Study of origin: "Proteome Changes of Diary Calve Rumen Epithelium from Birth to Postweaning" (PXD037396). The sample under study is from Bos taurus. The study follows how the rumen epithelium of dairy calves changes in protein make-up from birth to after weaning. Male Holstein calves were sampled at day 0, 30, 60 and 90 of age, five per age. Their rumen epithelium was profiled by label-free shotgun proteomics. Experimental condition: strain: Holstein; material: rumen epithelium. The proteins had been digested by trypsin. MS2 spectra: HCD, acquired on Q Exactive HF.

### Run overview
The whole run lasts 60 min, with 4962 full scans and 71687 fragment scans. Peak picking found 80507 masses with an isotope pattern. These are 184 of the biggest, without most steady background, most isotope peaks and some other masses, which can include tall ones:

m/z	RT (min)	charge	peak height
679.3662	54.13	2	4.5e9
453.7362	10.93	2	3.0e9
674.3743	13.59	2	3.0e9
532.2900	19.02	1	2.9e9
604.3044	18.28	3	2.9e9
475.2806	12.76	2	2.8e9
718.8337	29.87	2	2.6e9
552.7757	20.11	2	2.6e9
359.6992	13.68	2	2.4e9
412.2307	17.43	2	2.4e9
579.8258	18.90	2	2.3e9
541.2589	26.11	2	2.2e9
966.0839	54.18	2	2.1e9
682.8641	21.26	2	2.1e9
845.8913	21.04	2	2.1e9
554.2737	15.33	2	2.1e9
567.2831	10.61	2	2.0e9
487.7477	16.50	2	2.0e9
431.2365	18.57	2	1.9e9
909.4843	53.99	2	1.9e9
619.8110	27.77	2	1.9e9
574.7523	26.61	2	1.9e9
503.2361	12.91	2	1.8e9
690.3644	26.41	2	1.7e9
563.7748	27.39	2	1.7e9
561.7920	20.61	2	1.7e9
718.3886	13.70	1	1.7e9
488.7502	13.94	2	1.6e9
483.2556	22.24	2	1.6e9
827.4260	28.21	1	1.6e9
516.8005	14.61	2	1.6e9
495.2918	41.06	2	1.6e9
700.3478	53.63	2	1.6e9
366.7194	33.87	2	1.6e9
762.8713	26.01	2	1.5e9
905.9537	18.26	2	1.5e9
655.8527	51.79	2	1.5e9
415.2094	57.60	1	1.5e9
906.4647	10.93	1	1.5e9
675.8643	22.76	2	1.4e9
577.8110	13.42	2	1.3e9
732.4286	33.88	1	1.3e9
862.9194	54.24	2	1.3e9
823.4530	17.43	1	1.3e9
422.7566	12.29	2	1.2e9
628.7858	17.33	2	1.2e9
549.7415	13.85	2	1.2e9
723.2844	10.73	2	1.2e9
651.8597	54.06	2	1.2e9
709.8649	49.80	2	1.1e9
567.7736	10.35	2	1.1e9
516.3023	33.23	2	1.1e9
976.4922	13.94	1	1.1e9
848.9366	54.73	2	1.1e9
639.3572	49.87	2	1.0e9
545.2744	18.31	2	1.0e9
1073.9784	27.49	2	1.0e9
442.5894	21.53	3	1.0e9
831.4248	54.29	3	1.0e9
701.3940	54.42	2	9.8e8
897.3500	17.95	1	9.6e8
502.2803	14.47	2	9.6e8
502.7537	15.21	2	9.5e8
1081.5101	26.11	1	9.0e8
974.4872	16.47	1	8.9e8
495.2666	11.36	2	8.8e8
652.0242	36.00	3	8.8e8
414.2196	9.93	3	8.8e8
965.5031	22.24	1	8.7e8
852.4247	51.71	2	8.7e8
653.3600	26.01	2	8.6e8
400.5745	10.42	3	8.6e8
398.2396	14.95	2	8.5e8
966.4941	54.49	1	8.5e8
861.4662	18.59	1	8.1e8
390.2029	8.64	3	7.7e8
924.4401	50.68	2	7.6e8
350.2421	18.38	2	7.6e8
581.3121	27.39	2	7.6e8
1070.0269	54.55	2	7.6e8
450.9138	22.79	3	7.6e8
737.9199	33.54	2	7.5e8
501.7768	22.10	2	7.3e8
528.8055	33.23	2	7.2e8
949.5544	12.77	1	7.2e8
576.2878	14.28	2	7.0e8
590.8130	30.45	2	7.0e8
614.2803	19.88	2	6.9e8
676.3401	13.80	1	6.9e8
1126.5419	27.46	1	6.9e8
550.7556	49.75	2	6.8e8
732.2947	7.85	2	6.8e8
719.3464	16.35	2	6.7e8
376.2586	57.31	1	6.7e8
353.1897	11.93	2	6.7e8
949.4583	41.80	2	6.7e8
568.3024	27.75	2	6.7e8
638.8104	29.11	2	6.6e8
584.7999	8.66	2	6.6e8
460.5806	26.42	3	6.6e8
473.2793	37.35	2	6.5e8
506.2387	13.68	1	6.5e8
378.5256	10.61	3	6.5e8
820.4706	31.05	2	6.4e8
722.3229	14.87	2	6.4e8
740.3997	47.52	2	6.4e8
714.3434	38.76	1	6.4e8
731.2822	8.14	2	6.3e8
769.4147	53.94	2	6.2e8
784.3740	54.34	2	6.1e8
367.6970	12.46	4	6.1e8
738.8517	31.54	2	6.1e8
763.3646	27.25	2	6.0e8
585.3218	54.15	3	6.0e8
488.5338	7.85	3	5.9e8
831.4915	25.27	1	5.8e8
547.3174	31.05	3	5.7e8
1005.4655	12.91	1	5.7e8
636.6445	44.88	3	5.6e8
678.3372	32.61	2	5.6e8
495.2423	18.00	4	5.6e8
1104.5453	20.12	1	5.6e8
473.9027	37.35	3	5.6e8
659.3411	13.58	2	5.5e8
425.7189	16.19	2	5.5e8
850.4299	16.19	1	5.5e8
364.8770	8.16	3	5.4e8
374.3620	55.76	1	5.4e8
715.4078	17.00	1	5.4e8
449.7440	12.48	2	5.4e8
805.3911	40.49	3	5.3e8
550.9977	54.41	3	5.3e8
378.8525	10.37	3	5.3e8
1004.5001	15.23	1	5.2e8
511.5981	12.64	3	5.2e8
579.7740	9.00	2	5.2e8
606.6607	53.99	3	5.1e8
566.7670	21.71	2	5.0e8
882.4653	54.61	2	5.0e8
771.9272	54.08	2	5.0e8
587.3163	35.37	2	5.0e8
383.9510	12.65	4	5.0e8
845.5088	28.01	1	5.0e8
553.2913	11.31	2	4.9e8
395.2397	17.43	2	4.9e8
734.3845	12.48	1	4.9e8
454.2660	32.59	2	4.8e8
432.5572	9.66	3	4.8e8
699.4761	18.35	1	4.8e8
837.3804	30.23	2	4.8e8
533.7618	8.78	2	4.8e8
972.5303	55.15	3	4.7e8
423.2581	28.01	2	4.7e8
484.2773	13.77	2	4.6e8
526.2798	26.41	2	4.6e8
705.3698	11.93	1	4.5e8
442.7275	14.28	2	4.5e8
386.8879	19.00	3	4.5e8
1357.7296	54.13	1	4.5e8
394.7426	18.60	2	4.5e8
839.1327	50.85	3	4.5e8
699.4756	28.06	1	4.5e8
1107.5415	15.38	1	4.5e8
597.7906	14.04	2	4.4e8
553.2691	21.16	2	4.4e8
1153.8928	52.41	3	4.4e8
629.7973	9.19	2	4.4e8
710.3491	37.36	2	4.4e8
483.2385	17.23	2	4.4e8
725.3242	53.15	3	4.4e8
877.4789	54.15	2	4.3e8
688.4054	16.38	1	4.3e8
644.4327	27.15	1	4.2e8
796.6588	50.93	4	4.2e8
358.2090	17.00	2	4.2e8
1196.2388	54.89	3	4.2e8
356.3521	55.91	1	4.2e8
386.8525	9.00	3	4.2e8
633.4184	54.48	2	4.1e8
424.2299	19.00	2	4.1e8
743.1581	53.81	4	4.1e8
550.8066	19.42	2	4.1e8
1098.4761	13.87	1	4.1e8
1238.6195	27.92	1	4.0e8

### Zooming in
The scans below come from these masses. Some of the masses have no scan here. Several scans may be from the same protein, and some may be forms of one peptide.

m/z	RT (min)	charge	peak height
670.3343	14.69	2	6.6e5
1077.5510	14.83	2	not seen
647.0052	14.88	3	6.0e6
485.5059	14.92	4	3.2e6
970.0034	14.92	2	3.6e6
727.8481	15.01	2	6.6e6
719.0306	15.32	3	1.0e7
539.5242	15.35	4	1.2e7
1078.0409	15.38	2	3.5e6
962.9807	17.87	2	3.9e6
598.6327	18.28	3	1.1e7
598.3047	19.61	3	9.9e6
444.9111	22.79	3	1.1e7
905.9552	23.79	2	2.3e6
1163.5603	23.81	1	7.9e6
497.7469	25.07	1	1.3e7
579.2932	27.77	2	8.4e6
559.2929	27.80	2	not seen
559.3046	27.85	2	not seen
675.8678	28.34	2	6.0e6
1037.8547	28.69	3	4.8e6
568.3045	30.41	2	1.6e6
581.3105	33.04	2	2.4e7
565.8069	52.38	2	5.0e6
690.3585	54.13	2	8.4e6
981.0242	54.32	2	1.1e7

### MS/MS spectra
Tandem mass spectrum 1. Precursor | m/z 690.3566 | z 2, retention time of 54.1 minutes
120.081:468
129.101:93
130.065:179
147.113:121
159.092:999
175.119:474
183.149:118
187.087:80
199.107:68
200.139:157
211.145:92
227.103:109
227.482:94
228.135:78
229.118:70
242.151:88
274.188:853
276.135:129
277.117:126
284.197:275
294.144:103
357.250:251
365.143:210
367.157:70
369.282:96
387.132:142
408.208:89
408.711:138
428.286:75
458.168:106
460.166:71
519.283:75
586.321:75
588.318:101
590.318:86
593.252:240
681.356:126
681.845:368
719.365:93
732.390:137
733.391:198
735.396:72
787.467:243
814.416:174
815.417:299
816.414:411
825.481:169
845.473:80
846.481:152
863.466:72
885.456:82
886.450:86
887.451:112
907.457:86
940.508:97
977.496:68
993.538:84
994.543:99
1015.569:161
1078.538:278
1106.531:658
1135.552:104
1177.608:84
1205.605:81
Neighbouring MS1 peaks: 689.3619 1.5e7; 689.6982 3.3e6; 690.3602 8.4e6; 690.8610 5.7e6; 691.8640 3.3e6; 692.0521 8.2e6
Annotated peaks: 175.119 = y(1) +R, 274.188 = y(2) +V, 787.467 = y(7), 1015.569 = y(9) +LD, 228.135 = b(2) +NL, 365.143 = b(3) +D(+21.98), 593.252 = b(5) +LD, 977.496 = b(9), 1106.531 = b(10) +E, 1205.605 = b(11) +V, 885.456 = y(8)-17, 1135.552 = y(10)-17, 200.139 = a(2), 1078.538 = a(10), 1177.608 = a(11), 681.356 = parent-18^2, 681.845 = parent-17^2
Suggested sequence: NLDLDSIIAEVR with a sodium ion in place of a proton (+21.982 Da); the site is not settled 90%

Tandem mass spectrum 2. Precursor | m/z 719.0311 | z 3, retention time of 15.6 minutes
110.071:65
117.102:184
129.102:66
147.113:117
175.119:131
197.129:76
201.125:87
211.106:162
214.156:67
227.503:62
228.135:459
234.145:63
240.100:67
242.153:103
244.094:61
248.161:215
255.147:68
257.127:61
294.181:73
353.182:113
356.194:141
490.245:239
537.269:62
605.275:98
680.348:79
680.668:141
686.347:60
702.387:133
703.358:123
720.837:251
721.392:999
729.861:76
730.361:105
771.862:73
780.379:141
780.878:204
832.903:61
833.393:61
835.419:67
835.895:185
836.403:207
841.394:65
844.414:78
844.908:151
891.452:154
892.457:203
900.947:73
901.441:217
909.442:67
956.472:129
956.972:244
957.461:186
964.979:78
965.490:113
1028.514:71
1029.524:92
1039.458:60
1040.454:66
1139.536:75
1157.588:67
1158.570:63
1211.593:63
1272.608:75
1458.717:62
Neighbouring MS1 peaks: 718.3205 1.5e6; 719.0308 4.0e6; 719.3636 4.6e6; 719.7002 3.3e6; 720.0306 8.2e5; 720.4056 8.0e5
Annotated peaks: 147.113 = y(1) +K, 248.161 = y(2) +T, 891.452 = y(8), 1028.514 = y(9) +H, 228.135 = b(2) +VQ, 356.194 = b(3) +Q, 129.102 = y(1)-18, 1139.536 = y(10)-17, 720.837 = y(13)-17^2, 211.106 = b(2)-17, 110.071 = immonium H
Suggested sequence: VQQLQTSVDQHGDSLRN(+0.98)TK 70%; VQQLQTSVDQHGDSLR(+0.98)NTK 20%
Localization is not certain.

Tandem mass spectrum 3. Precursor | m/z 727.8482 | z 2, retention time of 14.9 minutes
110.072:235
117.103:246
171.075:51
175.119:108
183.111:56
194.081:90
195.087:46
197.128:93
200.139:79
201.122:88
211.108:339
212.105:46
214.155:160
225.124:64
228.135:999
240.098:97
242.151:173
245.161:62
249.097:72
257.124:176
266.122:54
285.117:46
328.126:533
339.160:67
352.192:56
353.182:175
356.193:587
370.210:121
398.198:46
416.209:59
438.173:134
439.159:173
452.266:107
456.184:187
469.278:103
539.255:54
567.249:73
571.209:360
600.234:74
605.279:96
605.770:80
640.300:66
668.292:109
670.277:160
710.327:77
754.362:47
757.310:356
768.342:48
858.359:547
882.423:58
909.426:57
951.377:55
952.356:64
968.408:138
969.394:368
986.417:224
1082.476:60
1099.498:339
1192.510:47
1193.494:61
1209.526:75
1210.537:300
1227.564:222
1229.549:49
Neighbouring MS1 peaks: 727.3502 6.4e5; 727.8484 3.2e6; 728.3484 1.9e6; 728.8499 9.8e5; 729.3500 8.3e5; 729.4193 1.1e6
Annotated peaks: 328.126 = y(3) +HGD, 456.184 = y(4) +Q, 571.209 = y(5) +D, 670.277 = y(6) +V, 757.310 = y(7) +S, 858.359 = y(8) +T, 986.417 = y(9) +Q, 1099.498 = y(10) +L, 1227.564 = y(11) +Q, 228.135 = b(2) +VQ, 356.193 = b(3) +Q, 469.278 = b(4) +L, 438.173 = y(4)-18, 439.159 = y(4)-17, 968.408 = y(9)-18, 969.394 = y(9)-17, 1082.476 = y(10)-17, 1210.537 = y(11)-17, 605.279 = y(11)-18^2, 605.770 = y(11)-17^2, 211.108 = b(2)-17, 200.139 = a(2), 195.087 = int HG, 214.155 = int QL-28, 242.151 = int QL, 257.124 = int QQ, 266.122 = int QH, 370.210 = int QQL, 110.072 = immonium H
Suggested sequence: VQQLQTSVDQHGD 99%

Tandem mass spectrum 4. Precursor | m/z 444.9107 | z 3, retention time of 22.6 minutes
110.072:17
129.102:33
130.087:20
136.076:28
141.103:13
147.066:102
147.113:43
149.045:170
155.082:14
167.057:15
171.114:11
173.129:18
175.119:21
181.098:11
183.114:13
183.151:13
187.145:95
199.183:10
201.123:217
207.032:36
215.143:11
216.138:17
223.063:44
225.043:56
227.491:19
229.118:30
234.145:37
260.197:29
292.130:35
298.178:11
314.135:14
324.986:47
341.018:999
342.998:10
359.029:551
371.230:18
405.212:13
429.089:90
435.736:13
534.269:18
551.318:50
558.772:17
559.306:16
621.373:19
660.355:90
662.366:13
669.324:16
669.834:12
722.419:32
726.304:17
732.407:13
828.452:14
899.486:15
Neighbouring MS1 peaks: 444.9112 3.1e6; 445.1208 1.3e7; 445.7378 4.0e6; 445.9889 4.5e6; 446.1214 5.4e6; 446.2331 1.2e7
Annotated peaks: 147.113 = y(1) +K, 260.197 = y(2) +I, 551.318 = y(4) +YQ, 559.306 = y(10)^2, 216.138 = b(2) +SK, 669.324 = b(7), 129.102 = y(1)-18, 130.087 = y(1)-17, 371.230 = y(3)-17, 828.452 = y(7)-18, 899.486 = y(8)-18, 136.076 = immonium Y
Suggested sequence: SKAEAE(-18.01)ALYQIK 20%; SKAE(-18.01)AEALYQIK 15%
Localization is not certain.

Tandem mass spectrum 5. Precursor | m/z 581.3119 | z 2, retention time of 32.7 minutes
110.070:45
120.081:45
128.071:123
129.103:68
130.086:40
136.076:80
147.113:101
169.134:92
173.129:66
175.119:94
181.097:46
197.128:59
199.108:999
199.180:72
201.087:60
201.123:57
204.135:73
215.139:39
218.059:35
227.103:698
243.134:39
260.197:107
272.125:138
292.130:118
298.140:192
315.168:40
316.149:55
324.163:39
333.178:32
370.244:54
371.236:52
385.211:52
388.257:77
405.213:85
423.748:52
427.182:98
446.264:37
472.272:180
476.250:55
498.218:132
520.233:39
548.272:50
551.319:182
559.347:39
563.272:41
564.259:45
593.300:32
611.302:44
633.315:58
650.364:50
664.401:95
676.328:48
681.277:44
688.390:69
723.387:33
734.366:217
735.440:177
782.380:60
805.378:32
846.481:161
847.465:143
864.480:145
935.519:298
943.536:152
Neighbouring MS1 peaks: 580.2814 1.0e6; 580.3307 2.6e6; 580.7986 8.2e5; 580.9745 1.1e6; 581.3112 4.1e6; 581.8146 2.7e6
Annotated peaks: 147.113 = y(1) +K, 260.197 = y(2) +I, 388.257 = y(3) +Q, 551.319 = y(4) +Y, 664.401 = y(5) +L, 735.440 = y(6) +A, 864.480 = y(7) +E, 935.519 = y(8) +A, 227.103 = b(2) +(+26.02)-AE, 298.140 = b(3) +A, 427.182 = b(4) +E, 498.218 = b(5) +A, 611.302 = b(6) +L, 129.103 = y(1)-18, 130.086 = y(1)-17, 370.244 = y(3)-18, 846.481 = y(7)-18, 847.465 = y(7)-17, 593.300 = b(6)-18, 199.108 = a(2), 201.087 = int EA, 272.125 = int AEA, 292.130 = int YQ, 385.211 = int AEAL, 405.213 = int LYQ, 476.250 = int ALYQ, 136.076 = immonium Y
Suggested sequence: (+26.02)-AEAEALYQIK 85%

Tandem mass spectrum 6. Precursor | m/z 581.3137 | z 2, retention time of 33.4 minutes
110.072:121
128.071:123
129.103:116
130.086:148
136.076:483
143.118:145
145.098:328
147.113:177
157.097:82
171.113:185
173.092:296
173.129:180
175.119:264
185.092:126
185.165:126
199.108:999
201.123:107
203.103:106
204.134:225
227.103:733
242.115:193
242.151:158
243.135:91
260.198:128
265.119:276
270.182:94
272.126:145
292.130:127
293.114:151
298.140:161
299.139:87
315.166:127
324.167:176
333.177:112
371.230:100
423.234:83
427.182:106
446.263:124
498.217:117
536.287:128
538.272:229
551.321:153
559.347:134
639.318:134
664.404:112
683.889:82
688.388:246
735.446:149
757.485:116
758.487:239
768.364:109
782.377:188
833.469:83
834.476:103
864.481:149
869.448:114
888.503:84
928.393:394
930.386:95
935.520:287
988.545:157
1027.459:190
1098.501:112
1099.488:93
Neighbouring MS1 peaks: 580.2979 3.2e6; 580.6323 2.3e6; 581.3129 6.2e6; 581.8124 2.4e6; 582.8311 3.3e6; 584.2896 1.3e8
The same precursor as scan 5. Shared peaks include scan 5's b(5), y(1), y(2), y(4), y(5), y(6), y(7) and y(8).
Annotated peaks: 147.113 = y(1) +K, 260.198 = y(2) +I, 551.321 = y(4) +YQ, 664.404 = y(5) +L, 735.446 = y(6) +A, 864.481 = y(7) +E, 935.520 = y(8) +A, 227.103 = b(2) +(+26.02)-AE, 298.140 = b(3) +A, 427.182 = b(4) +E, 498.217 = b(5) +A, 129.103 = y(1)-18, 130.086 = y(1)-17, 371.230 = y(3)-17, 199.108 = a(2), 272.126 = int AEA, 136.076 = immonium Y
Suggested sequence: (+26.02)-AEAEALYQIK 85%

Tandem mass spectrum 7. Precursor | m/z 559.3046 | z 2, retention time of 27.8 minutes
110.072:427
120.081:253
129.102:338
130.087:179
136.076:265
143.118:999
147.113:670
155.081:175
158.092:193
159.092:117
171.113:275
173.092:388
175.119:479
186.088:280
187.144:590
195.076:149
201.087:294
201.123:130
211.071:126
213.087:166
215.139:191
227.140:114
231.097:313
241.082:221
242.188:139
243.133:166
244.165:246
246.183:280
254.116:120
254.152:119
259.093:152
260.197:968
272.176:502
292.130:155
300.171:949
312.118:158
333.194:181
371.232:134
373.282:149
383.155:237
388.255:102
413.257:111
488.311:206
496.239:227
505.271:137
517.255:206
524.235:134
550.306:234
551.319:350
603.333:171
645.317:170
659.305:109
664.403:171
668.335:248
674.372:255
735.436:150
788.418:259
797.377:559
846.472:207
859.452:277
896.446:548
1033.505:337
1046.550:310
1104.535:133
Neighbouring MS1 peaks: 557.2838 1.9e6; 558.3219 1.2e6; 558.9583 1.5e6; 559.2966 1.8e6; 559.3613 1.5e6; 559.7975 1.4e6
Relative to scan 5, this peptide measures about 44.01 Da lighter. The peaks in common include that scan's y(1), y(2), y(3), y(4), y(5) and y(6).
Annotated peaks: 147.113 = y(1) +K, 260.197 = y(2) +I, 388.255 = y(3) +Q, 551.319 = y(4) +Y, 664.403 = y(5) +L, 735.436 = y(6) +A, 846.472 = y(7) +E(-18.01), 1046.550 = y(9) +EA, 201.087 = b(2) +AE, 383.155 = b(4) +AE(-18.01), 129.102 = y(1)-18, 130.087 = y(1)-17, 242.188 = y(2)-18, 371.232 = y(3)-17, 254.116 = b(3)-18, 173.092 = a(2), 312.118 = int EAE(-18.01), 136.076 = immonium Y
Suggested sequence: AEAE(-18.01)ALYQIK 80%

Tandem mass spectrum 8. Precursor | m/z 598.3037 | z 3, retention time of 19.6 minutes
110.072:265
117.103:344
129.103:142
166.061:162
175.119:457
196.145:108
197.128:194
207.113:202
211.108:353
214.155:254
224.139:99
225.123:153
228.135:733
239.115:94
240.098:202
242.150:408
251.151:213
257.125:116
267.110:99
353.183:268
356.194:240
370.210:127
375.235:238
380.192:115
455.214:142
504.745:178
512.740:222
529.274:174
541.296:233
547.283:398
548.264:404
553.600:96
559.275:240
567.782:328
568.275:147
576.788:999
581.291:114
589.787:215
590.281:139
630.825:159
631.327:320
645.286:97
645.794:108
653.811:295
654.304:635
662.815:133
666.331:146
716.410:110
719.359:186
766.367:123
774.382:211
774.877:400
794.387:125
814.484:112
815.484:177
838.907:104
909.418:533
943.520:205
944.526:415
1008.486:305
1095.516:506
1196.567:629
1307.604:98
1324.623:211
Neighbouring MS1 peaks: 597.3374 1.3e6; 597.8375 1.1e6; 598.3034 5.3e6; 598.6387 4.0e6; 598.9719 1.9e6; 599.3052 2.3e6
Relative to scan 3, the neutral mass is about 338.21 Da heavier. Recurring here: that scan's b(2) and b(3). Moved by the same mass: that scan's y(3) to 666.331 (y(6) here), y(4) to 794.387 (y(7) here), y(5) to 909.418 (y(8) here), y(6) to 1008.486 (y(9) here), y(7) to 1095.516 (y(10) here).
Annotated peaks: 175.119 = y(1) +R, 375.235 = y(3) +SL, 529.274 = y(5) +GD(-18.01), 666.331 = y(6) +H, 794.387 = y(7) +Q, 909.418 = y(8) +D, 455.214 = y(8)^2, 1008.486 = y(9) +V, 504.745 = y(9)^2, 1095.516 = y(10) +S, 548.264 = y(10)^2, 1196.567 = y(11) +T, 1324.623 = y(12) +Q, 662.815 = y(12)^2, 719.359 = y(13)^2 +L, 228.135 = b(2) +VQ, 356.194 = b(3) +Q, 589.787 = y(11)-18^2, 1307.604 = y(12)-17, 653.811 = y(12)-18^2, 654.304 = y(12)-17^2, 774.382 = y(14)-18^2, 774.877 = y(14)-17^2, 838.907 = y(15)-17^2, 211.108 = b(2)-17, 214.155 = int QL-28, 242.150 = int QL, 257.125 = int QQ, 370.210 = int QQL, 110.072 = immonium H
Suggested sequence: VQQLQTSVDQHGD(-18.01)SLR 80%

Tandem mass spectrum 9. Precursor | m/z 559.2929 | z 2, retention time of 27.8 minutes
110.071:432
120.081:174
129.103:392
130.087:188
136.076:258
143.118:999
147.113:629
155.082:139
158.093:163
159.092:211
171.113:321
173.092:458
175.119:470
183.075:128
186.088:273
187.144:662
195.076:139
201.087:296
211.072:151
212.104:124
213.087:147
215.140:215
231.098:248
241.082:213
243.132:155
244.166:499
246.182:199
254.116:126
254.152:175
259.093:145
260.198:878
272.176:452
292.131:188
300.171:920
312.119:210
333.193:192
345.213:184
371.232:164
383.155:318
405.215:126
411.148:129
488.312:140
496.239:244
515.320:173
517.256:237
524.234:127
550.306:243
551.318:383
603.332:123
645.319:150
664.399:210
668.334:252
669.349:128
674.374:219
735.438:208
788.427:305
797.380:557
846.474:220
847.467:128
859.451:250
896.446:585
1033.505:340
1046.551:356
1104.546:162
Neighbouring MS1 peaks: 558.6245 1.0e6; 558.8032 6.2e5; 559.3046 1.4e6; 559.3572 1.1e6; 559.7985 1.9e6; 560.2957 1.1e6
Annotated peaks: 147.113 = y(1) +K, 260.198 = y(2) +I, 551.318 = y(4) +YQ, 664.399 = y(5) +L, 735.438 = y(6) +A, 1046.551 = y(9) +E(-18.01)AE, 183.075 = b(2) +AE(-18.01), 254.116 = b(3) +A, 383.155 = b(4) +E, 129.103 = y(1)-18, 130.087 = y(1)-17, 371.232 = y(3)-17, 846.474 = y(7)-18, 847.467 = y(7)-17, 155.082 = a(2), 312.119 = int E(-18.01)AE, 405.215 = int LYQ, 136.076 = immonium Y
Suggested sequence: AE(-18.01)AEALYQIK 50%; AEAE(-18.01)ALYQIK 40%
Localization is not certain.

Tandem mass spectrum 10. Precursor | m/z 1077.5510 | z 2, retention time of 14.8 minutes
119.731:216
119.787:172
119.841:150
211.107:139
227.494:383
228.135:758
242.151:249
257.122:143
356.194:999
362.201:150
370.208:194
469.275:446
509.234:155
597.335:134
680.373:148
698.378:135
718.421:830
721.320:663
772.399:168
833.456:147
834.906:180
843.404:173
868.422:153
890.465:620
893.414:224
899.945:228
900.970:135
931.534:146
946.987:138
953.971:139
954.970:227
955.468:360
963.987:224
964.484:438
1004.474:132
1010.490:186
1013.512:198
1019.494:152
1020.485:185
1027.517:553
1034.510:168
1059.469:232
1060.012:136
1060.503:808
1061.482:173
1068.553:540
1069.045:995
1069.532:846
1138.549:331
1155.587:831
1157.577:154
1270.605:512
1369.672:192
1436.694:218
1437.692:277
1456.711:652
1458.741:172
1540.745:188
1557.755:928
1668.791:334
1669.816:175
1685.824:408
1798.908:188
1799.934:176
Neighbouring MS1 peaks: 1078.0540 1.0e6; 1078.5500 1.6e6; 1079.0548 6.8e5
Compared with scan 3, the neutral mass is about 699.41 Da heavier. Recurring here: that scan's b(2), b(3) and b(4). Shifted by that mass: that scan's y(3) to 1027.517 (y(9) here), y(4) to 1155.587 (y(10) here), y(5) to 1270.605 (y(11) here), y(6) to 1369.672 (y(12) here), y(7) to 1456.711 (y(13) here).
Annotated peaks: 362.201 = y(3) +NTK, 718.421 = y(6) +SLR, 833.456 = y(7) +D, 890.465 = y(8) +G, 1027.517 = y(9) +H, 1155.587 = y(10) +Q, 1270.605 = y(11) +D, 1369.672 = y(12) +V, 1456.711 = y(13) +S, 1557.755 = y(14) +T, 1685.824 = y(15) +Q, 843.404 = y(15)^2, 1798.908 = y(16) +L, 899.945 = y(16)^2, 963.987 = y(17)^2 +Q, 228.135 = b(2) +VQ, 356.194 = b(3) +Q, 469.275 = b(4) +L, 597.335 = b(5) +Q, 698.378 = b(6) +T, 1436.694 = b(13), 953.971 = b(17)^2, 1010.490 = y(9)-17, 1138.549 = y(10)-17, 1540.745 = y(14)-17, 1668.791 = y(15)-17, 834.906 = y(15)-17^2, 954.970 = y(17)-18^2, 955.468 = y(17)-17^2, 1019.494 = y(18)-17^2, 211.107 = b(2)-17, 680.373 = b(6)-18, 1068.553 = parent-18^2, 1069.045 = parent-17^2, 242.151 = int QL, 257.122 = int QQ, 370.208 = int QQL, 964.484 = y(17)^2+i, 1437.692 = b(13)+i
Suggested sequence: VQQLQTSVDQHGDSLRNTK 99%

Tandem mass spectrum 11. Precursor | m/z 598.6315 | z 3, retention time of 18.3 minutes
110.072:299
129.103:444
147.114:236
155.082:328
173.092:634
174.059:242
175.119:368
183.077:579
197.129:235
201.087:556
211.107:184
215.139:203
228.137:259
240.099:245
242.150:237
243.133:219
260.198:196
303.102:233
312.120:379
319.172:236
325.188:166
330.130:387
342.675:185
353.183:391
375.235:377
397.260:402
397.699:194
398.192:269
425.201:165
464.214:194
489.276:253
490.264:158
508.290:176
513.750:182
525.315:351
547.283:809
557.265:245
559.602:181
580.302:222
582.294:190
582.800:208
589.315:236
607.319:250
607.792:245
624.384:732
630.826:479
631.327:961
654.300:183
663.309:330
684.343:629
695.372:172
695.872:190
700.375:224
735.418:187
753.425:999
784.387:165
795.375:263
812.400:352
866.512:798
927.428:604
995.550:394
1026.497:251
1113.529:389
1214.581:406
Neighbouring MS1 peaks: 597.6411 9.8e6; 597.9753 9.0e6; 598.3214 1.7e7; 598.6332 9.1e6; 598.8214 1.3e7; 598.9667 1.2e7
Annotated peaks: 175.119 = y(1) +R, 375.235 = y(3) +SL, 490.264 = y(4) +D, 547.283 = y(5) +G, 684.343 = y(6) +H, 342.675 = y(6)^2, 812.400 = y(7) +Q, 927.428 = y(8) +D, 464.214 = y(8)^2, 1026.497 = y(9) +V, 513.750 = y(9)^2, 1113.529 = y(10) +S, 557.265 = y(10)^2, 1214.581 = y(11) +T, 607.792 = y(11)^2, 663.309 = y(12)^2 +Q(-17.03), 228.137 = b(2) +VQ, 795.375 = y(7)-17, 397.699 = y(7)-18^2, 398.192 = y(7)-17^2, 654.300 = y(12)-18^2, 211.107 = b(2)-17, 353.183 = int QLQ(-17.03), 110.072 = immonium H
Suggested sequence: VQQLQ(-17.03)TSVDQHGDSLR 65%; VQQ(-17.03)LQTSVDQHGDSLR 5%
Localization is not certain.

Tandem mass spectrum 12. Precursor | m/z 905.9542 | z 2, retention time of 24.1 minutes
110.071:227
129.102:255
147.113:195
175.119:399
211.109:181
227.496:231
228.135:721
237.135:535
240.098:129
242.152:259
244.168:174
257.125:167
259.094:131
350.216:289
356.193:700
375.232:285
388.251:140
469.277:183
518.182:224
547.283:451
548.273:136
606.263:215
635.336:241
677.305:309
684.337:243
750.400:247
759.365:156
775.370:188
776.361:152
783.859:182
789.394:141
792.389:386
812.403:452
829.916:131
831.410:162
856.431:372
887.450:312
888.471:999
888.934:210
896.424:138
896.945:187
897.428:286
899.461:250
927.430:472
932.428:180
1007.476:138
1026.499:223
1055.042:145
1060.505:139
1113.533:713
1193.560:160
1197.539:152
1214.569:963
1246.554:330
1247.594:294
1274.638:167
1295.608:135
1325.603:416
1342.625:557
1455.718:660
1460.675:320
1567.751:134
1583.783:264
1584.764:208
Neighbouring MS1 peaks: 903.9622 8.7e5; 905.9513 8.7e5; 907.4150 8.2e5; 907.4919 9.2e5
Relative to scan 10, the neutral mass is about 343.19 Da lighter. The peaks in common include that scan's b(2), b(3) and b(4). Shifted by that mass: scan 10's y(6) to 375.232 (y(3) here), y(8) to 547.283 (y(5) here), y(9) to 684.337 (y(6) here), y(10) to 812.403 (y(7) here), y(11) to 927.430 (y(8) here).
Annotated peaks: 175.119 = y(1) +R, 375.232 = y(3) +SL, 547.283 = y(5) +GD, 684.337 = y(6) +H, 812.403 = y(7) +Q, 927.430 = y(8) +D, 1026.499 = y(9) +V, 1113.533 = y(10) +S, 1214.569 = y(11) +T, 1342.625 = y(12) +Q, 1455.718 = y(13) +L, 1583.783 = y(14) +Q, 792.389 = y(14)^2, 856.431 = y(15)^2 +Q, 228.135 = b(2) +VQ, 356.193 = b(3) +Q, 469.277 = b(4) +L, 1197.539 = y(11)-17, 1325.603 = y(12)-17, 211.109 = b(2)-17, 1247.594 = b(11)-17, 896.945 = parent-18^2, 242.152 = int QL, 257.125 = int QQ, 110.071 = immonium H
Suggested sequence: VQQLQTSVDQHGDSLR 99%

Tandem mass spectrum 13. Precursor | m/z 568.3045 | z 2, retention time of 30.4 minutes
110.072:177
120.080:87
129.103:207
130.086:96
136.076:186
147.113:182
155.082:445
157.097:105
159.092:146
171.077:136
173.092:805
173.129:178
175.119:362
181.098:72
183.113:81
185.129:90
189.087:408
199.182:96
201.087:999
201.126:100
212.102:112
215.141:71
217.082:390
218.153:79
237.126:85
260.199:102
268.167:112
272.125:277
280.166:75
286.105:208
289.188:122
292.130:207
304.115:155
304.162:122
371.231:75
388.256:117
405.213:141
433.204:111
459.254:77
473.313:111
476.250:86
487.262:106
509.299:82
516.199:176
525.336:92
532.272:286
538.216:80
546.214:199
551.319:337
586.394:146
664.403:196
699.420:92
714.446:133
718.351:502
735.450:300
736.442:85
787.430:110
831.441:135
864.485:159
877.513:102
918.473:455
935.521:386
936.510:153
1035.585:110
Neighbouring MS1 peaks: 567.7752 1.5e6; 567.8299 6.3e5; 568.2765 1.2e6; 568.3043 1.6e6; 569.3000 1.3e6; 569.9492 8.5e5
Against scan 5, this peptide measures about 26.01 Da lighter. Recurring here: that scan's y(1), y(2), y(3), y(4), y(5), y(7) and y(8). Moved by the same mass: scan 5's b(2) to 201.087, b(3) to 272.125.
Annotated peaks: 147.113 = y(1) +K, 260.199 = y(2) +I, 388.256 = y(3) +Q, 551.319 = y(4) +Y, 664.403 = y(5) +L, 864.485 = y(7) +EA, 935.521 = y(8) +A, 201.087 = b(2) +AE, 272.125 = b(3) +A, 129.103 = y(1)-18, 130.086 = y(1)-17, 371.231 = y(3)-17, 459.254 = y(8)-18^2, 173.092 = a(2), 405.213 = int LYQ, 476.250 = int ALYQ, 136.076 = immonium Y
Suggested sequence: AEAEALYQIK 99%
Likely co-fragmented peptide: SESLWVEER [z=2] - 175.119 = y(1), 217.082 = b(2), 304.115 = b(3), 304.162 = y(2), 433.204 = y(3), 532.272 = y(4), 718.351 = y(5), 831.441 = y(6), 918.473 = y(7)

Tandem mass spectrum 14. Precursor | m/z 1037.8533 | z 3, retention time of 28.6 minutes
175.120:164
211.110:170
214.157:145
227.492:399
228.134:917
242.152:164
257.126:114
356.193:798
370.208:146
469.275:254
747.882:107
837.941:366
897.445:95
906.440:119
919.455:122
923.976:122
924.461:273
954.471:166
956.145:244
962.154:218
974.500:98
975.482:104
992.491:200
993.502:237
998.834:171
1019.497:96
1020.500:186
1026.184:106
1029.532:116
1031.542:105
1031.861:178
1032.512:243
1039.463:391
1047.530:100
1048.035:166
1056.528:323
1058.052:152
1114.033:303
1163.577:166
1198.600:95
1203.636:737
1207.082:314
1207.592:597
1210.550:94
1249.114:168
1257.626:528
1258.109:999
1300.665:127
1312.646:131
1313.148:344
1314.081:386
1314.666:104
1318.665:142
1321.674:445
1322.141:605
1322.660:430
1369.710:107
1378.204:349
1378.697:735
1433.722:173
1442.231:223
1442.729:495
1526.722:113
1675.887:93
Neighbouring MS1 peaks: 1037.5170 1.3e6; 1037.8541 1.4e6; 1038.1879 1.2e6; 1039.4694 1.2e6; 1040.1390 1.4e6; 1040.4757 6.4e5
Annotated peaks: 175.120 = y(1) +R, 974.500 = y(8), 1203.636 = y(10) +TK, 1318.665 = y(11) +N(+0.98), 837.941 = y(14)^2 +SLR, 923.976 = y(16)^2 +GD, 992.491 = y(17)^2 +H, 1056.528 = y(18)^2 +Q, 1114.033 = y(19)^2 +D, 1163.577 = y(20)^2 +V, 1207.082 = y(21)^2 +S, 1257.626 = y(22)^2 +T, 1378.204 = y(24)^2 +LQ, 1442.231 = y(25)^2 +Q, 228.134 = b(2) +VQ, 356.193 = b(3) +Q, 469.275 = b(4) +L, 1321.674 = b(12), 954.471 = b(17)^2, 1300.665 = y(11)-18, 1047.530 = y(18)-18^2, 1249.114 = y(22)-17^2, 1312.646 = y(23)-18^2, 1313.148 = y(23)-17^2, 1433.722 = y(25)-17^2, 211.110 = b(2)-17, 1031.861 = parent-17^3, 214.157 = int QL-28, 242.152 = int QL, 257.126 = int QQ, 370.208 = int QQL, 1048.035 = y(18)-18^2+i, 1207.592 = y(21)^2+i, 1378.697 = y(24)^2+i, 1442.729 = y(25)^2+i
Suggested sequence: VQQLQTSVDQHGDSLRN(+0.98)TKNEISELNR picked at isotope +1 80%; VQQLQTSVDQHGDSLRNTKN(+0.98)EISELNR picked at isotope +1 5%

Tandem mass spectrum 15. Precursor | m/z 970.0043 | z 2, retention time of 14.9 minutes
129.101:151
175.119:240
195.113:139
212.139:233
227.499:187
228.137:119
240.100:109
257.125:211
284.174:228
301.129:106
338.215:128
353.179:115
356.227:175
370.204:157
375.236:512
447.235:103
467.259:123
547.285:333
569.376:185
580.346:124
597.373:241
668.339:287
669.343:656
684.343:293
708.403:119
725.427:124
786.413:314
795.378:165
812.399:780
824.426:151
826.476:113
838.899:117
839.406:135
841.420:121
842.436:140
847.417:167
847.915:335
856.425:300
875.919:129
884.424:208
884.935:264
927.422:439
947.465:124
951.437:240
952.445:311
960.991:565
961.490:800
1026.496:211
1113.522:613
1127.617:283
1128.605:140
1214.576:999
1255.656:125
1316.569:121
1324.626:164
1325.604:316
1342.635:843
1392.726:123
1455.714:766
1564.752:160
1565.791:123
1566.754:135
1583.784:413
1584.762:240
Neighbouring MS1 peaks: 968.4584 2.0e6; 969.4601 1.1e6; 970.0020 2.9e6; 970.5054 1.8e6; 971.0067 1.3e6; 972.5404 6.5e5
Compared with scan 12, the neutral mass is about 128.10 Da heavier. Shared peaks include that scan's y(8), y(9), y(10), y(11), y(12), y(13), y(14) and y(15)^2. Shifted by that mass: scan 12's b(2) to 356.227 (b(3) here), b(4) to 597.373 (b(5) here).
Annotated peaks: 175.119 = y(1) +R, 375.236 = y(3) +SL, 547.285 = y(5) +GD, 684.343 = y(6) +H, 812.399 = y(7) +Q, 927.422 = y(8) +D, 1026.496 = y(9) +V, 1113.522 = y(10) +S, 1214.576 = y(11) +T, 1342.635 = y(12) +Q, 1455.714 = y(13) +L, 1583.784 = y(14) +Q, 856.425 = y(15)^2 +Q, 356.227 = b(3) +KVQ, 597.373 = b(5) +QL, 725.427 = b(6) +Q, 826.476 = b(7) +T, 1127.617 = b(10) +SVD, 1255.656 = b(11) +Q, 1392.726 = b(12) +H, 1564.752 = b(14) +GD, 795.378 = y(7)-17, 1324.626 = y(12)-18, 1325.604 = y(12)-17, 1565.791 = y(14)-18, 1566.754 = y(14)-17, 847.417 = y(15)-18^2, 847.915 = y(15)-17^2, 338.215 = b(3)-18, 467.259 = b(4)-17, 580.346 = b(5)-17, 708.403 = b(6)-17, 569.376 = a(5), 960.991 = parent-18^2, 961.490 = parent-17^2, 228.137 = int VQ, 257.125 = int QQ
Suggested sequence: KVQQLQTSVDQHGDSLR 99%

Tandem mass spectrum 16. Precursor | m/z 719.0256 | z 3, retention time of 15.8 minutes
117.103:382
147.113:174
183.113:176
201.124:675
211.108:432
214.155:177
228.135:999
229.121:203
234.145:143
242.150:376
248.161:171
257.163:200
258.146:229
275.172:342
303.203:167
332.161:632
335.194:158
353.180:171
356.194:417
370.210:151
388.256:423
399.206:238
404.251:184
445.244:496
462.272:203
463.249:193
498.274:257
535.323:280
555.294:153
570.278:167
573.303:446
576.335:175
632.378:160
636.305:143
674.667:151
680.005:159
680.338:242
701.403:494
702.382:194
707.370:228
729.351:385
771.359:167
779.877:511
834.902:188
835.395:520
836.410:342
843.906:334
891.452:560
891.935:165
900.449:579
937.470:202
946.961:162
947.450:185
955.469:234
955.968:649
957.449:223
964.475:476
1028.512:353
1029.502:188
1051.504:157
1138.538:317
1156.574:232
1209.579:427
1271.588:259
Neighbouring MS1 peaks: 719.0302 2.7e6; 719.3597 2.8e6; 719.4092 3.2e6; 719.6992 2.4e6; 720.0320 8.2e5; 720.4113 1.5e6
Compared with scan 10, the neutral mass is about 0.97 Da heavier. Recurring here: that scan's b(2) and b(3). Moved by the same mass, divided by the ion's charge: that scan's y(8) to 891.452, y(10) to 1156.574, y(11) to 1271.588, y(15)^2 to 843.906, y(16)^2 to 900.449.
Annotated peaks: 147.113 = y(1) +K, 248.161 = y(2) +T, 632.378 = y(5) +LRN(+0.98), 891.452 = y(8) +GDS, 1028.512 = y(9) +H, 1156.574 = y(10) +Q, 1271.588 = y(11) +D, 636.305 = y(11)^2, 729.351 = y(13)^2 +SV, 779.877 = y(14)^2 +T, 843.906 = y(15)^2 +Q, 900.449 = y(16)^2 +L, 964.475 = y(17)^2 +Q, 228.135 = b(2) +VQ, 356.194 = b(3) +Q, 701.403 = y(6)-18, 702.382 = y(6)-17, 570.278 = y(10)-17^2, 771.359 = y(14)-17^2, 834.902 = y(15)-18^2, 835.395 = y(15)-17^2, 891.935 = y(16)-17^2, 955.469 = y(17)-18^2, 955.968 = y(17)-17^2, 211.108 = b(2)-17, 183.113 = int SL-18, 201.124 = int SL, 214.155 = int QL-28, 242.150 = int QL, 370.210 = int QQL
Suggested sequence: VQQLQTSVDQHGDSLRN(+0.98)TK 95%

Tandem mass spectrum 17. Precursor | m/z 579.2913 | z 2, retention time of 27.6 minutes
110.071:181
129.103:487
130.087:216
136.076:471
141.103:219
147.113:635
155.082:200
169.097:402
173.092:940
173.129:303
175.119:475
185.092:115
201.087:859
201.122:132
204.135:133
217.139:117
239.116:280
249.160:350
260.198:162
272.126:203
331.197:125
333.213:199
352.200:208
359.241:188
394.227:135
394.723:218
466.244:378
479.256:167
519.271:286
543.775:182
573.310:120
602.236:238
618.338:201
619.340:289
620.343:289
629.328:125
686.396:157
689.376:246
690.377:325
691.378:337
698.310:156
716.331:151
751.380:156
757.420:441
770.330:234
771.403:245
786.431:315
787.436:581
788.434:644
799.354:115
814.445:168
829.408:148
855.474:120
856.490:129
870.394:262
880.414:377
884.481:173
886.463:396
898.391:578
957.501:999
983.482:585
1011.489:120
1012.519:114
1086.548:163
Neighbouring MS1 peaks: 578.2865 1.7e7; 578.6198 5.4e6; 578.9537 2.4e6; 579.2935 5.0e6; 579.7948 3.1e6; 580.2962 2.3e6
Annotated peaks: none made
Suggested sequence: no reliable match

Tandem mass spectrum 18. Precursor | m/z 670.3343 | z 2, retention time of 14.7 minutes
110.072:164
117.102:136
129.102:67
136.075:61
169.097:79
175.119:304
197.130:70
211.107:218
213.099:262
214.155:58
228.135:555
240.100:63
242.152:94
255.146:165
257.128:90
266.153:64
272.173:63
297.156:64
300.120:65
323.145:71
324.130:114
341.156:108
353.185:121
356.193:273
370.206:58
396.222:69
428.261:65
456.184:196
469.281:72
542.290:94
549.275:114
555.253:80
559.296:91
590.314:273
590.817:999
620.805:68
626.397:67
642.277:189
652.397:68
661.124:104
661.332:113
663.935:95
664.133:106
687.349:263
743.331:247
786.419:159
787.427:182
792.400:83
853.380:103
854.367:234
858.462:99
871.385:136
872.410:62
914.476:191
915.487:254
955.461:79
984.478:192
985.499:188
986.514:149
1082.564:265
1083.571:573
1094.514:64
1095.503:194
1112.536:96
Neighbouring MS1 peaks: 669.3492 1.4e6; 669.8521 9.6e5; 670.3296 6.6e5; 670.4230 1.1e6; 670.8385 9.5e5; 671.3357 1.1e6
Against scan 3, this peptide measures about 115.03 Da lighter. The peaks in common include scan 3's b(2), b(3) and b(4). Moved by the same mass: that scan's y(3) to 213.099 (y(2) here), y(4) to 341.156 (y(3) here), y(5) to 456.184 (y(4) here), y(6) to 555.253 (y(5) here), y(7) to 642.277 (y(6) here).
Annotated peaks: 213.099 = y(2) +HG, 341.156 = y(3) +Q, 456.184 = y(4) +D, 555.253 = y(5) +V, 642.277 = y(6) +S, 743.331 = y(7) +T, 871.385 = y(8) +Q, 984.478 = y(9) +L, 1112.536 = y(10) +Q, 620.805 = y(11)^2 +Q, 228.135 = b(2) +VQ, 356.193 = b(3) +Q, 469.281 = b(4) +L, 323.145 = y(3)-18, 324.130 = y(3)-17, 853.380 = y(8)-18, 854.367 = y(8)-17, 1094.514 = y(10)-18, 1095.503 = y(10)-17, 211.107 = b(2)-17, 661.332 = parent-18^2, 370.206 = int QQL, 110.072 = immonium H
Suggested sequence: VQQLQTSVDQHG 99%

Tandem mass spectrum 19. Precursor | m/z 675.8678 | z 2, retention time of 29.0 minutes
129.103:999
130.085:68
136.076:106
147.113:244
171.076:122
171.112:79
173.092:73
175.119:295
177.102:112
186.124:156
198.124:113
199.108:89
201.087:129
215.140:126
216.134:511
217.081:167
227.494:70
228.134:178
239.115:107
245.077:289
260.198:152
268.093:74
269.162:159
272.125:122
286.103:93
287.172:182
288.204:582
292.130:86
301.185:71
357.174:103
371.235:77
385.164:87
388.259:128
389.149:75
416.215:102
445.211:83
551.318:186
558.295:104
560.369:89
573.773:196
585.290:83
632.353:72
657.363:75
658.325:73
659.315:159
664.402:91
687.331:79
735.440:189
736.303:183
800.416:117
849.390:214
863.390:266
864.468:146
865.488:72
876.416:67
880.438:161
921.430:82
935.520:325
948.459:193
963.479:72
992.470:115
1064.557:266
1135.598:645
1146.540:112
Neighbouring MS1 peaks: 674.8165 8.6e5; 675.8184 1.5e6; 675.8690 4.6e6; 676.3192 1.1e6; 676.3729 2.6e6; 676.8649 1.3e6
Against scan 13, the neutral mass is about 215.13 Da heavier. Recurring here: that scan's y(1), y(2), y(3), y(4), y(5) and y(8). Shifted by that mass: scan 13's b(2) to 416.215 (b(4) here).
Annotated peaks: 147.113 = y(1) +K, 260.198 = y(2) +I, 388.259 = y(3) +Q, 551.318 = y(4) +Y, 664.402 = y(5) +L, 735.440 = y(6) +A, 935.520 = y(8) +AE, 1064.557 = y(9) +E, 1135.598 = y(10) +A, 632.353 = y(11)^2 +K, 216.134 = b(2) +SK, 287.172 = b(3) +A, 416.215 = b(4) +E, 687.331 = b(7) +AEA, 800.416 = b(8) +L, 963.479 = b(9) +Y, 129.103 = y(1)-18, 130.085 = y(1)-17, 371.235 = y(3)-17, 198.124 = b(2)-18, 199.108 = b(2)-17, 269.162 = b(3)-18, 272.125 = int AEA, 136.076 = immonium Y
Suggested sequence: SKAEAEALYQIK 99%

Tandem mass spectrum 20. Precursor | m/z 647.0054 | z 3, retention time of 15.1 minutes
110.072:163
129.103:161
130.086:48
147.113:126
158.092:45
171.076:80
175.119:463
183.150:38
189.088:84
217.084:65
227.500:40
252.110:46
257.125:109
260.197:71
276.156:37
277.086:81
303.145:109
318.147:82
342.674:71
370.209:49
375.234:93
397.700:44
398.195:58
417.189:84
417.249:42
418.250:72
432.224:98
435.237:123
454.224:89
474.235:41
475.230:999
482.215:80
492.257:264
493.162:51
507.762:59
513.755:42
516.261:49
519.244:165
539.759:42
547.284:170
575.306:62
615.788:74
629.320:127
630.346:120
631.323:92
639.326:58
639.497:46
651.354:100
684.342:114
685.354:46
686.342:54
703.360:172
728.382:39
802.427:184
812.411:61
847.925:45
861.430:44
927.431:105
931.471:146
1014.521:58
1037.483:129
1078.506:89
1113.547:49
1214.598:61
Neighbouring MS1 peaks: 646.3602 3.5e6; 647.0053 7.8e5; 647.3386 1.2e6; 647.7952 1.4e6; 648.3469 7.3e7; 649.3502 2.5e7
Same neutral mass as scan 15, in a different charge state and at about the same time. Recurring here: that scan's y(1), y(3), y(5), y(6), y(7), y(8), y(10) and y(11).
Annotated peaks: 175.119 = y(1) +R, 375.234 = y(3) +SL, 547.284 = y(5) +GD, 684.342 = y(6) +H, 342.674 = y(6)^2, 812.411 = y(7) +Q, 927.431 = y(8) +D, 513.755 = y(9)^2 +V, 1113.547 = y(10) +S, 1214.598 = y(11) +T, 158.092 = y(1)-17, 397.700 = y(7)-18^2, 398.195 = y(7)-17^2, 847.925 = y(15)-17^2, 370.209 = int QQL, 110.072 = immonium H
Suggested sequence: KVQQLQTSVDQHGDSLR 99%

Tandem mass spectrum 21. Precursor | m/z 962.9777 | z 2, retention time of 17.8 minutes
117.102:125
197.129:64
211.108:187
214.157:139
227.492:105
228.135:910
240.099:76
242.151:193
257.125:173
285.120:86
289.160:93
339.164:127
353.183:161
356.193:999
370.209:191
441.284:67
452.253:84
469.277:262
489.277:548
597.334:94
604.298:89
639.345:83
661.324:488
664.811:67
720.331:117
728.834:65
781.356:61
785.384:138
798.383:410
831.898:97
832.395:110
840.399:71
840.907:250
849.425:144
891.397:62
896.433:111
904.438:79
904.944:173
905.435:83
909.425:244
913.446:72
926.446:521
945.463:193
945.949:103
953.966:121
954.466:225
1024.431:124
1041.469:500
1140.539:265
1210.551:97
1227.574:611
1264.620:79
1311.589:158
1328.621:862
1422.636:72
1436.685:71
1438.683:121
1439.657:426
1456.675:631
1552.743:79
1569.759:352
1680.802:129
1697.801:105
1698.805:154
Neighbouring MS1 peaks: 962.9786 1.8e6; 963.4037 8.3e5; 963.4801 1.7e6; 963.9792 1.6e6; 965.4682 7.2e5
Against scan 12, this peptide measures about 114.05 Da heavier. The peaks in common include that scan's b(2), b(3) and b(4). Moved by the same mass: that scan's y(1) to 289.160 (y(2) here), y(3) to 489.277 (y(4) here), y(5) to 661.324 (y(6) here), y(6) to 798.383 (y(7) here), y(7) to 926.446 (y(8) here).
Annotated peaks: 289.160 = y(2) +RN, 489.277 = y(4) +SL, 604.298 = y(5) +D, 661.324 = y(6) +G, 798.383 = y(7) +H, 926.446 = y(8) +Q, 1041.469 = y(9) +D, 1140.539 = y(10) +V, 1227.574 = y(11) +S, 1328.621 = y(12) +T, 664.811 = y(12)^2, 1456.675 = y(13) +Q, 728.834 = y(13)^2, 1569.759 = y(14) +L, 785.384 = y(14)^2, 1697.801 = y(15) +Q, 849.425 = y(15)^2, 913.446 = y(16)^2 +Q, 228.135 = b(2) +VQ, 356.193 = b(3) +Q, 469.277 = b(4) +L, 597.334 = b(5) +Q, 1264.620 = b(11), 1436.685 = b(13) +GD, 781.356 = y(7)-17, 909.425 = y(8)-17, 1024.431 = y(9)-17, 1210.551 = y(11)-17, 1311.589 = y(12)-17, 1438.683 = y(13)-18, 1439.657 = y(13)-17, 720.331 = y(13)-17^2, 1552.743 = y(14)-17, 1680.802 = y(15)-17, 840.399 = y(15)-18^2, 840.907 = y(15)-17^2, 904.438 = y(16)-18^2, 211.108 = b(2)-17, 339.164 = b(3)-17, 452.253 = b(4)-17, 441.284 = a(4), 953.966 = parent-18^2, 954.466 = parent-17^2, 214.157 = int QL-28, 242.151 = int QL, 257.125 = int QQ, 370.209 = int QQL, 1698.805 = y(15)+i
Suggested sequence: VQQLQTSVDQHGDSLRN 99%

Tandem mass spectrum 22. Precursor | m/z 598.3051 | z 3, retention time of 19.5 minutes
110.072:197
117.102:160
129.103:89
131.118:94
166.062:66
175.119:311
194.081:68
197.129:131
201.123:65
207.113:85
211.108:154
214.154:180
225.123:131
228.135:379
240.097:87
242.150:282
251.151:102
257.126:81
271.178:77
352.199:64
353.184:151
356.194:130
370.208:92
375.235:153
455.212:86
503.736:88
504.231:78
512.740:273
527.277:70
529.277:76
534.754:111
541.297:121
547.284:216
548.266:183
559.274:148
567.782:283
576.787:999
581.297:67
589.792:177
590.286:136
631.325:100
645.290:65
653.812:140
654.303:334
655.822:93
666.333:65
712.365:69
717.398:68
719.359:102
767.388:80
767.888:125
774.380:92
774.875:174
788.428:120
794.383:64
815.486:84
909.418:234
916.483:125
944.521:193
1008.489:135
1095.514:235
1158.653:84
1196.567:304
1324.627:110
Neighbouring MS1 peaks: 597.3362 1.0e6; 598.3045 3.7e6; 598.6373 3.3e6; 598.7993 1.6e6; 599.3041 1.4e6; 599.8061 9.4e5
Against scan 12, the neutral mass is about 18.00 Da lighter. Recurring here: that scan's b(2), b(3), y(1) and y(3). Moved by the same mass: scan 12's y(5) to 529.277, y(6) to 666.333, y(8) to 909.418, y(9) to 1008.489, y(10) to 1095.514.
Annotated peaks: 175.119 = y(1) +R, 375.235 = y(3) +SL, 529.277 = y(5) +GD(-18.01), 666.333 = y(6) +H, 909.418 = y(8) +DQ, 455.212 = y(8)^2, 1008.489 = y(9) +V, 1095.514 = y(10) +S, 548.266 = y(10)^2, 1196.567 = y(11) +T, 1324.627 = y(12) +Q, 719.359 = y(13)^2 +L, 228.135 = b(2) +VQ, 356.194 = b(3) +Q, 271.178 = y(2)-17, 653.812 = y(12)-18^2, 654.303 = y(12)-17^2, 774.380 = y(14)-18^2, 774.875 = y(14)-17^2, 211.108 = b(2)-17, 201.123 = int SL, 214.154 = int QL-28, 242.150 = int QL, 257.126 = int QQ, 370.208 = int QQL, 110.072 = immonium H
Suggested sequence: VQQLQTSVDQHGD(-18.01)SLR 70%; VQQLQTSVD(-18.01)QHGDSLR 10%
Localization is not certain.

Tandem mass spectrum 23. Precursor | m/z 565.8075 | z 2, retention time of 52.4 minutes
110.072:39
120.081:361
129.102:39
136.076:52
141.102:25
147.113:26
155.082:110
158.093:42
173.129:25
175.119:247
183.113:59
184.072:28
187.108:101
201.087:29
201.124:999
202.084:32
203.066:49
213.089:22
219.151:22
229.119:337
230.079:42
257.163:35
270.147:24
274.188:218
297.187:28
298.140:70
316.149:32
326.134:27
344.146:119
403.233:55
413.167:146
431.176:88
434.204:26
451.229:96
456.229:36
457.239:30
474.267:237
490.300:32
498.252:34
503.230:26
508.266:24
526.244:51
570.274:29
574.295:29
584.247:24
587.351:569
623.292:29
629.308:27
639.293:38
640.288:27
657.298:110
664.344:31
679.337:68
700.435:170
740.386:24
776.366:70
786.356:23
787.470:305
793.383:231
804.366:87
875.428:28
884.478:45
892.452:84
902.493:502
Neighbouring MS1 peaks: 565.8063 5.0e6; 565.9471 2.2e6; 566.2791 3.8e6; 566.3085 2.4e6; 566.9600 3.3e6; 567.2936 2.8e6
Relative to scan 1, this peptide measures about 249.10 Da lighter. Recurring here: scan 1's y(1), y(2) and y(7). Moved by the same mass: scan 1's b(5) to 344.146 (b(3) here).
Annotated peaks: 175.119 = y(1) +R, 274.188 = y(2) +V, 403.233 = y(3) +E, 474.267 = y(4) +A, 587.351 = y(5) +I, 700.435 = y(6) +I, 787.470 = y(7) +S, 902.493 = y(8) +D, 229.119 = b(2) +DL, 344.146 = b(3) +D, 431.176 = b(4) +S, 158.093 = y(1)-17, 257.163 = y(2)-17, 457.239 = y(4)-17, 884.478 = y(8)-18, 326.134 = b(3)-18, 413.167 = b(4)-18, 201.124 = a(2), 316.149 = a(3), 201.087 = int AE, 203.066 = int DS
Suggested sequence: DLDSIIAEVR 99%

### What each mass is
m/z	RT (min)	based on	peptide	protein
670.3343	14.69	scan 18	VQQLQTSVDQHG	KRT4
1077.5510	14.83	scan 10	VQQLQTSVDQHGDSLRNTK	KRT4
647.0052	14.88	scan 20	KVQQLQTSVDQHGDSLR	KRT4
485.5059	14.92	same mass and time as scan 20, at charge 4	KVQQLQTSVDQHGDSLR	KRT4
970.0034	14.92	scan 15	KVQQLQTSVDQHGDSLR	KRT4
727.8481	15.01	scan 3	VQQLQTSVDQHGD	KRT4
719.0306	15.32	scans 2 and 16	VQQLQTSVDQHGDSLRN(+0.98)TK	KRT4
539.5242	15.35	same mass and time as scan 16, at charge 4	VQQLQTSVDQHGDSLRN(+0.98)TK	KRT4
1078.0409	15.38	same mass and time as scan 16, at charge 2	VQQLQTSVDQHGDSLRN(+0.98)TK	KRT4
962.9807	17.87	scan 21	VQQLQTSVDQHGDSLRN	KRT4
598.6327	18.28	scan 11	VQQLQ(-17.03)TSVDQHGDSLR (uncertain)	KRT4, if the peptide is right
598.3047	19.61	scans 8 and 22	VQQLQTSVDQHGD(-18.01)SLR (uncertain)	KRT4, if the peptide is right
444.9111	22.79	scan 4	SKAEAE(-18.01)ALYQIK (only a guess)	KRT4, if the peptide is right
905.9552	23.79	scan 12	VQQLQTSVDQHGDSLR	KRT4
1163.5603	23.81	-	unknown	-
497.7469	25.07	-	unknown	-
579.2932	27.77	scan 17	unknown	-
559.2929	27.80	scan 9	AE(-18.01)AEALYQIK (site uncertain)	KRT4
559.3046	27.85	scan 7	AEAE(-18.01)ALYQIK (uncertain)	KRT4, if the peptide is right
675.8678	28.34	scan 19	SKAEAEALYQIK	KRT4
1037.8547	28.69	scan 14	VQQLQTSVDQHGDSLRN(+0.98)TKNEISELNR picked at isotope +1 (uncertain)	KRT4
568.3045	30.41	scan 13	AEAEALYQIK	KRT4
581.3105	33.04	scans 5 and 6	(+26.02)-AEAEALYQIK	KRT4
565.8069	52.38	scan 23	DLDSIIAEVR	KRT4
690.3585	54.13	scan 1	NLDLDSIIAEVR with a sodium ion in place of a proton (+21.982 Da); the site is not settled	KRT4
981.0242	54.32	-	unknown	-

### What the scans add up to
- Scans 1, 2, 3, 5, 6, 9, 10, 12, 13, 14, 15, 16, 18, 19, 20, 21 and 23: 11 peptides of KRT4 protein (KRT4, A4IFP2). These scans cover residues 311-322 and 332-370 of its 549 residues. Scans 4, 7, 8, 11 and 22 may belong here too.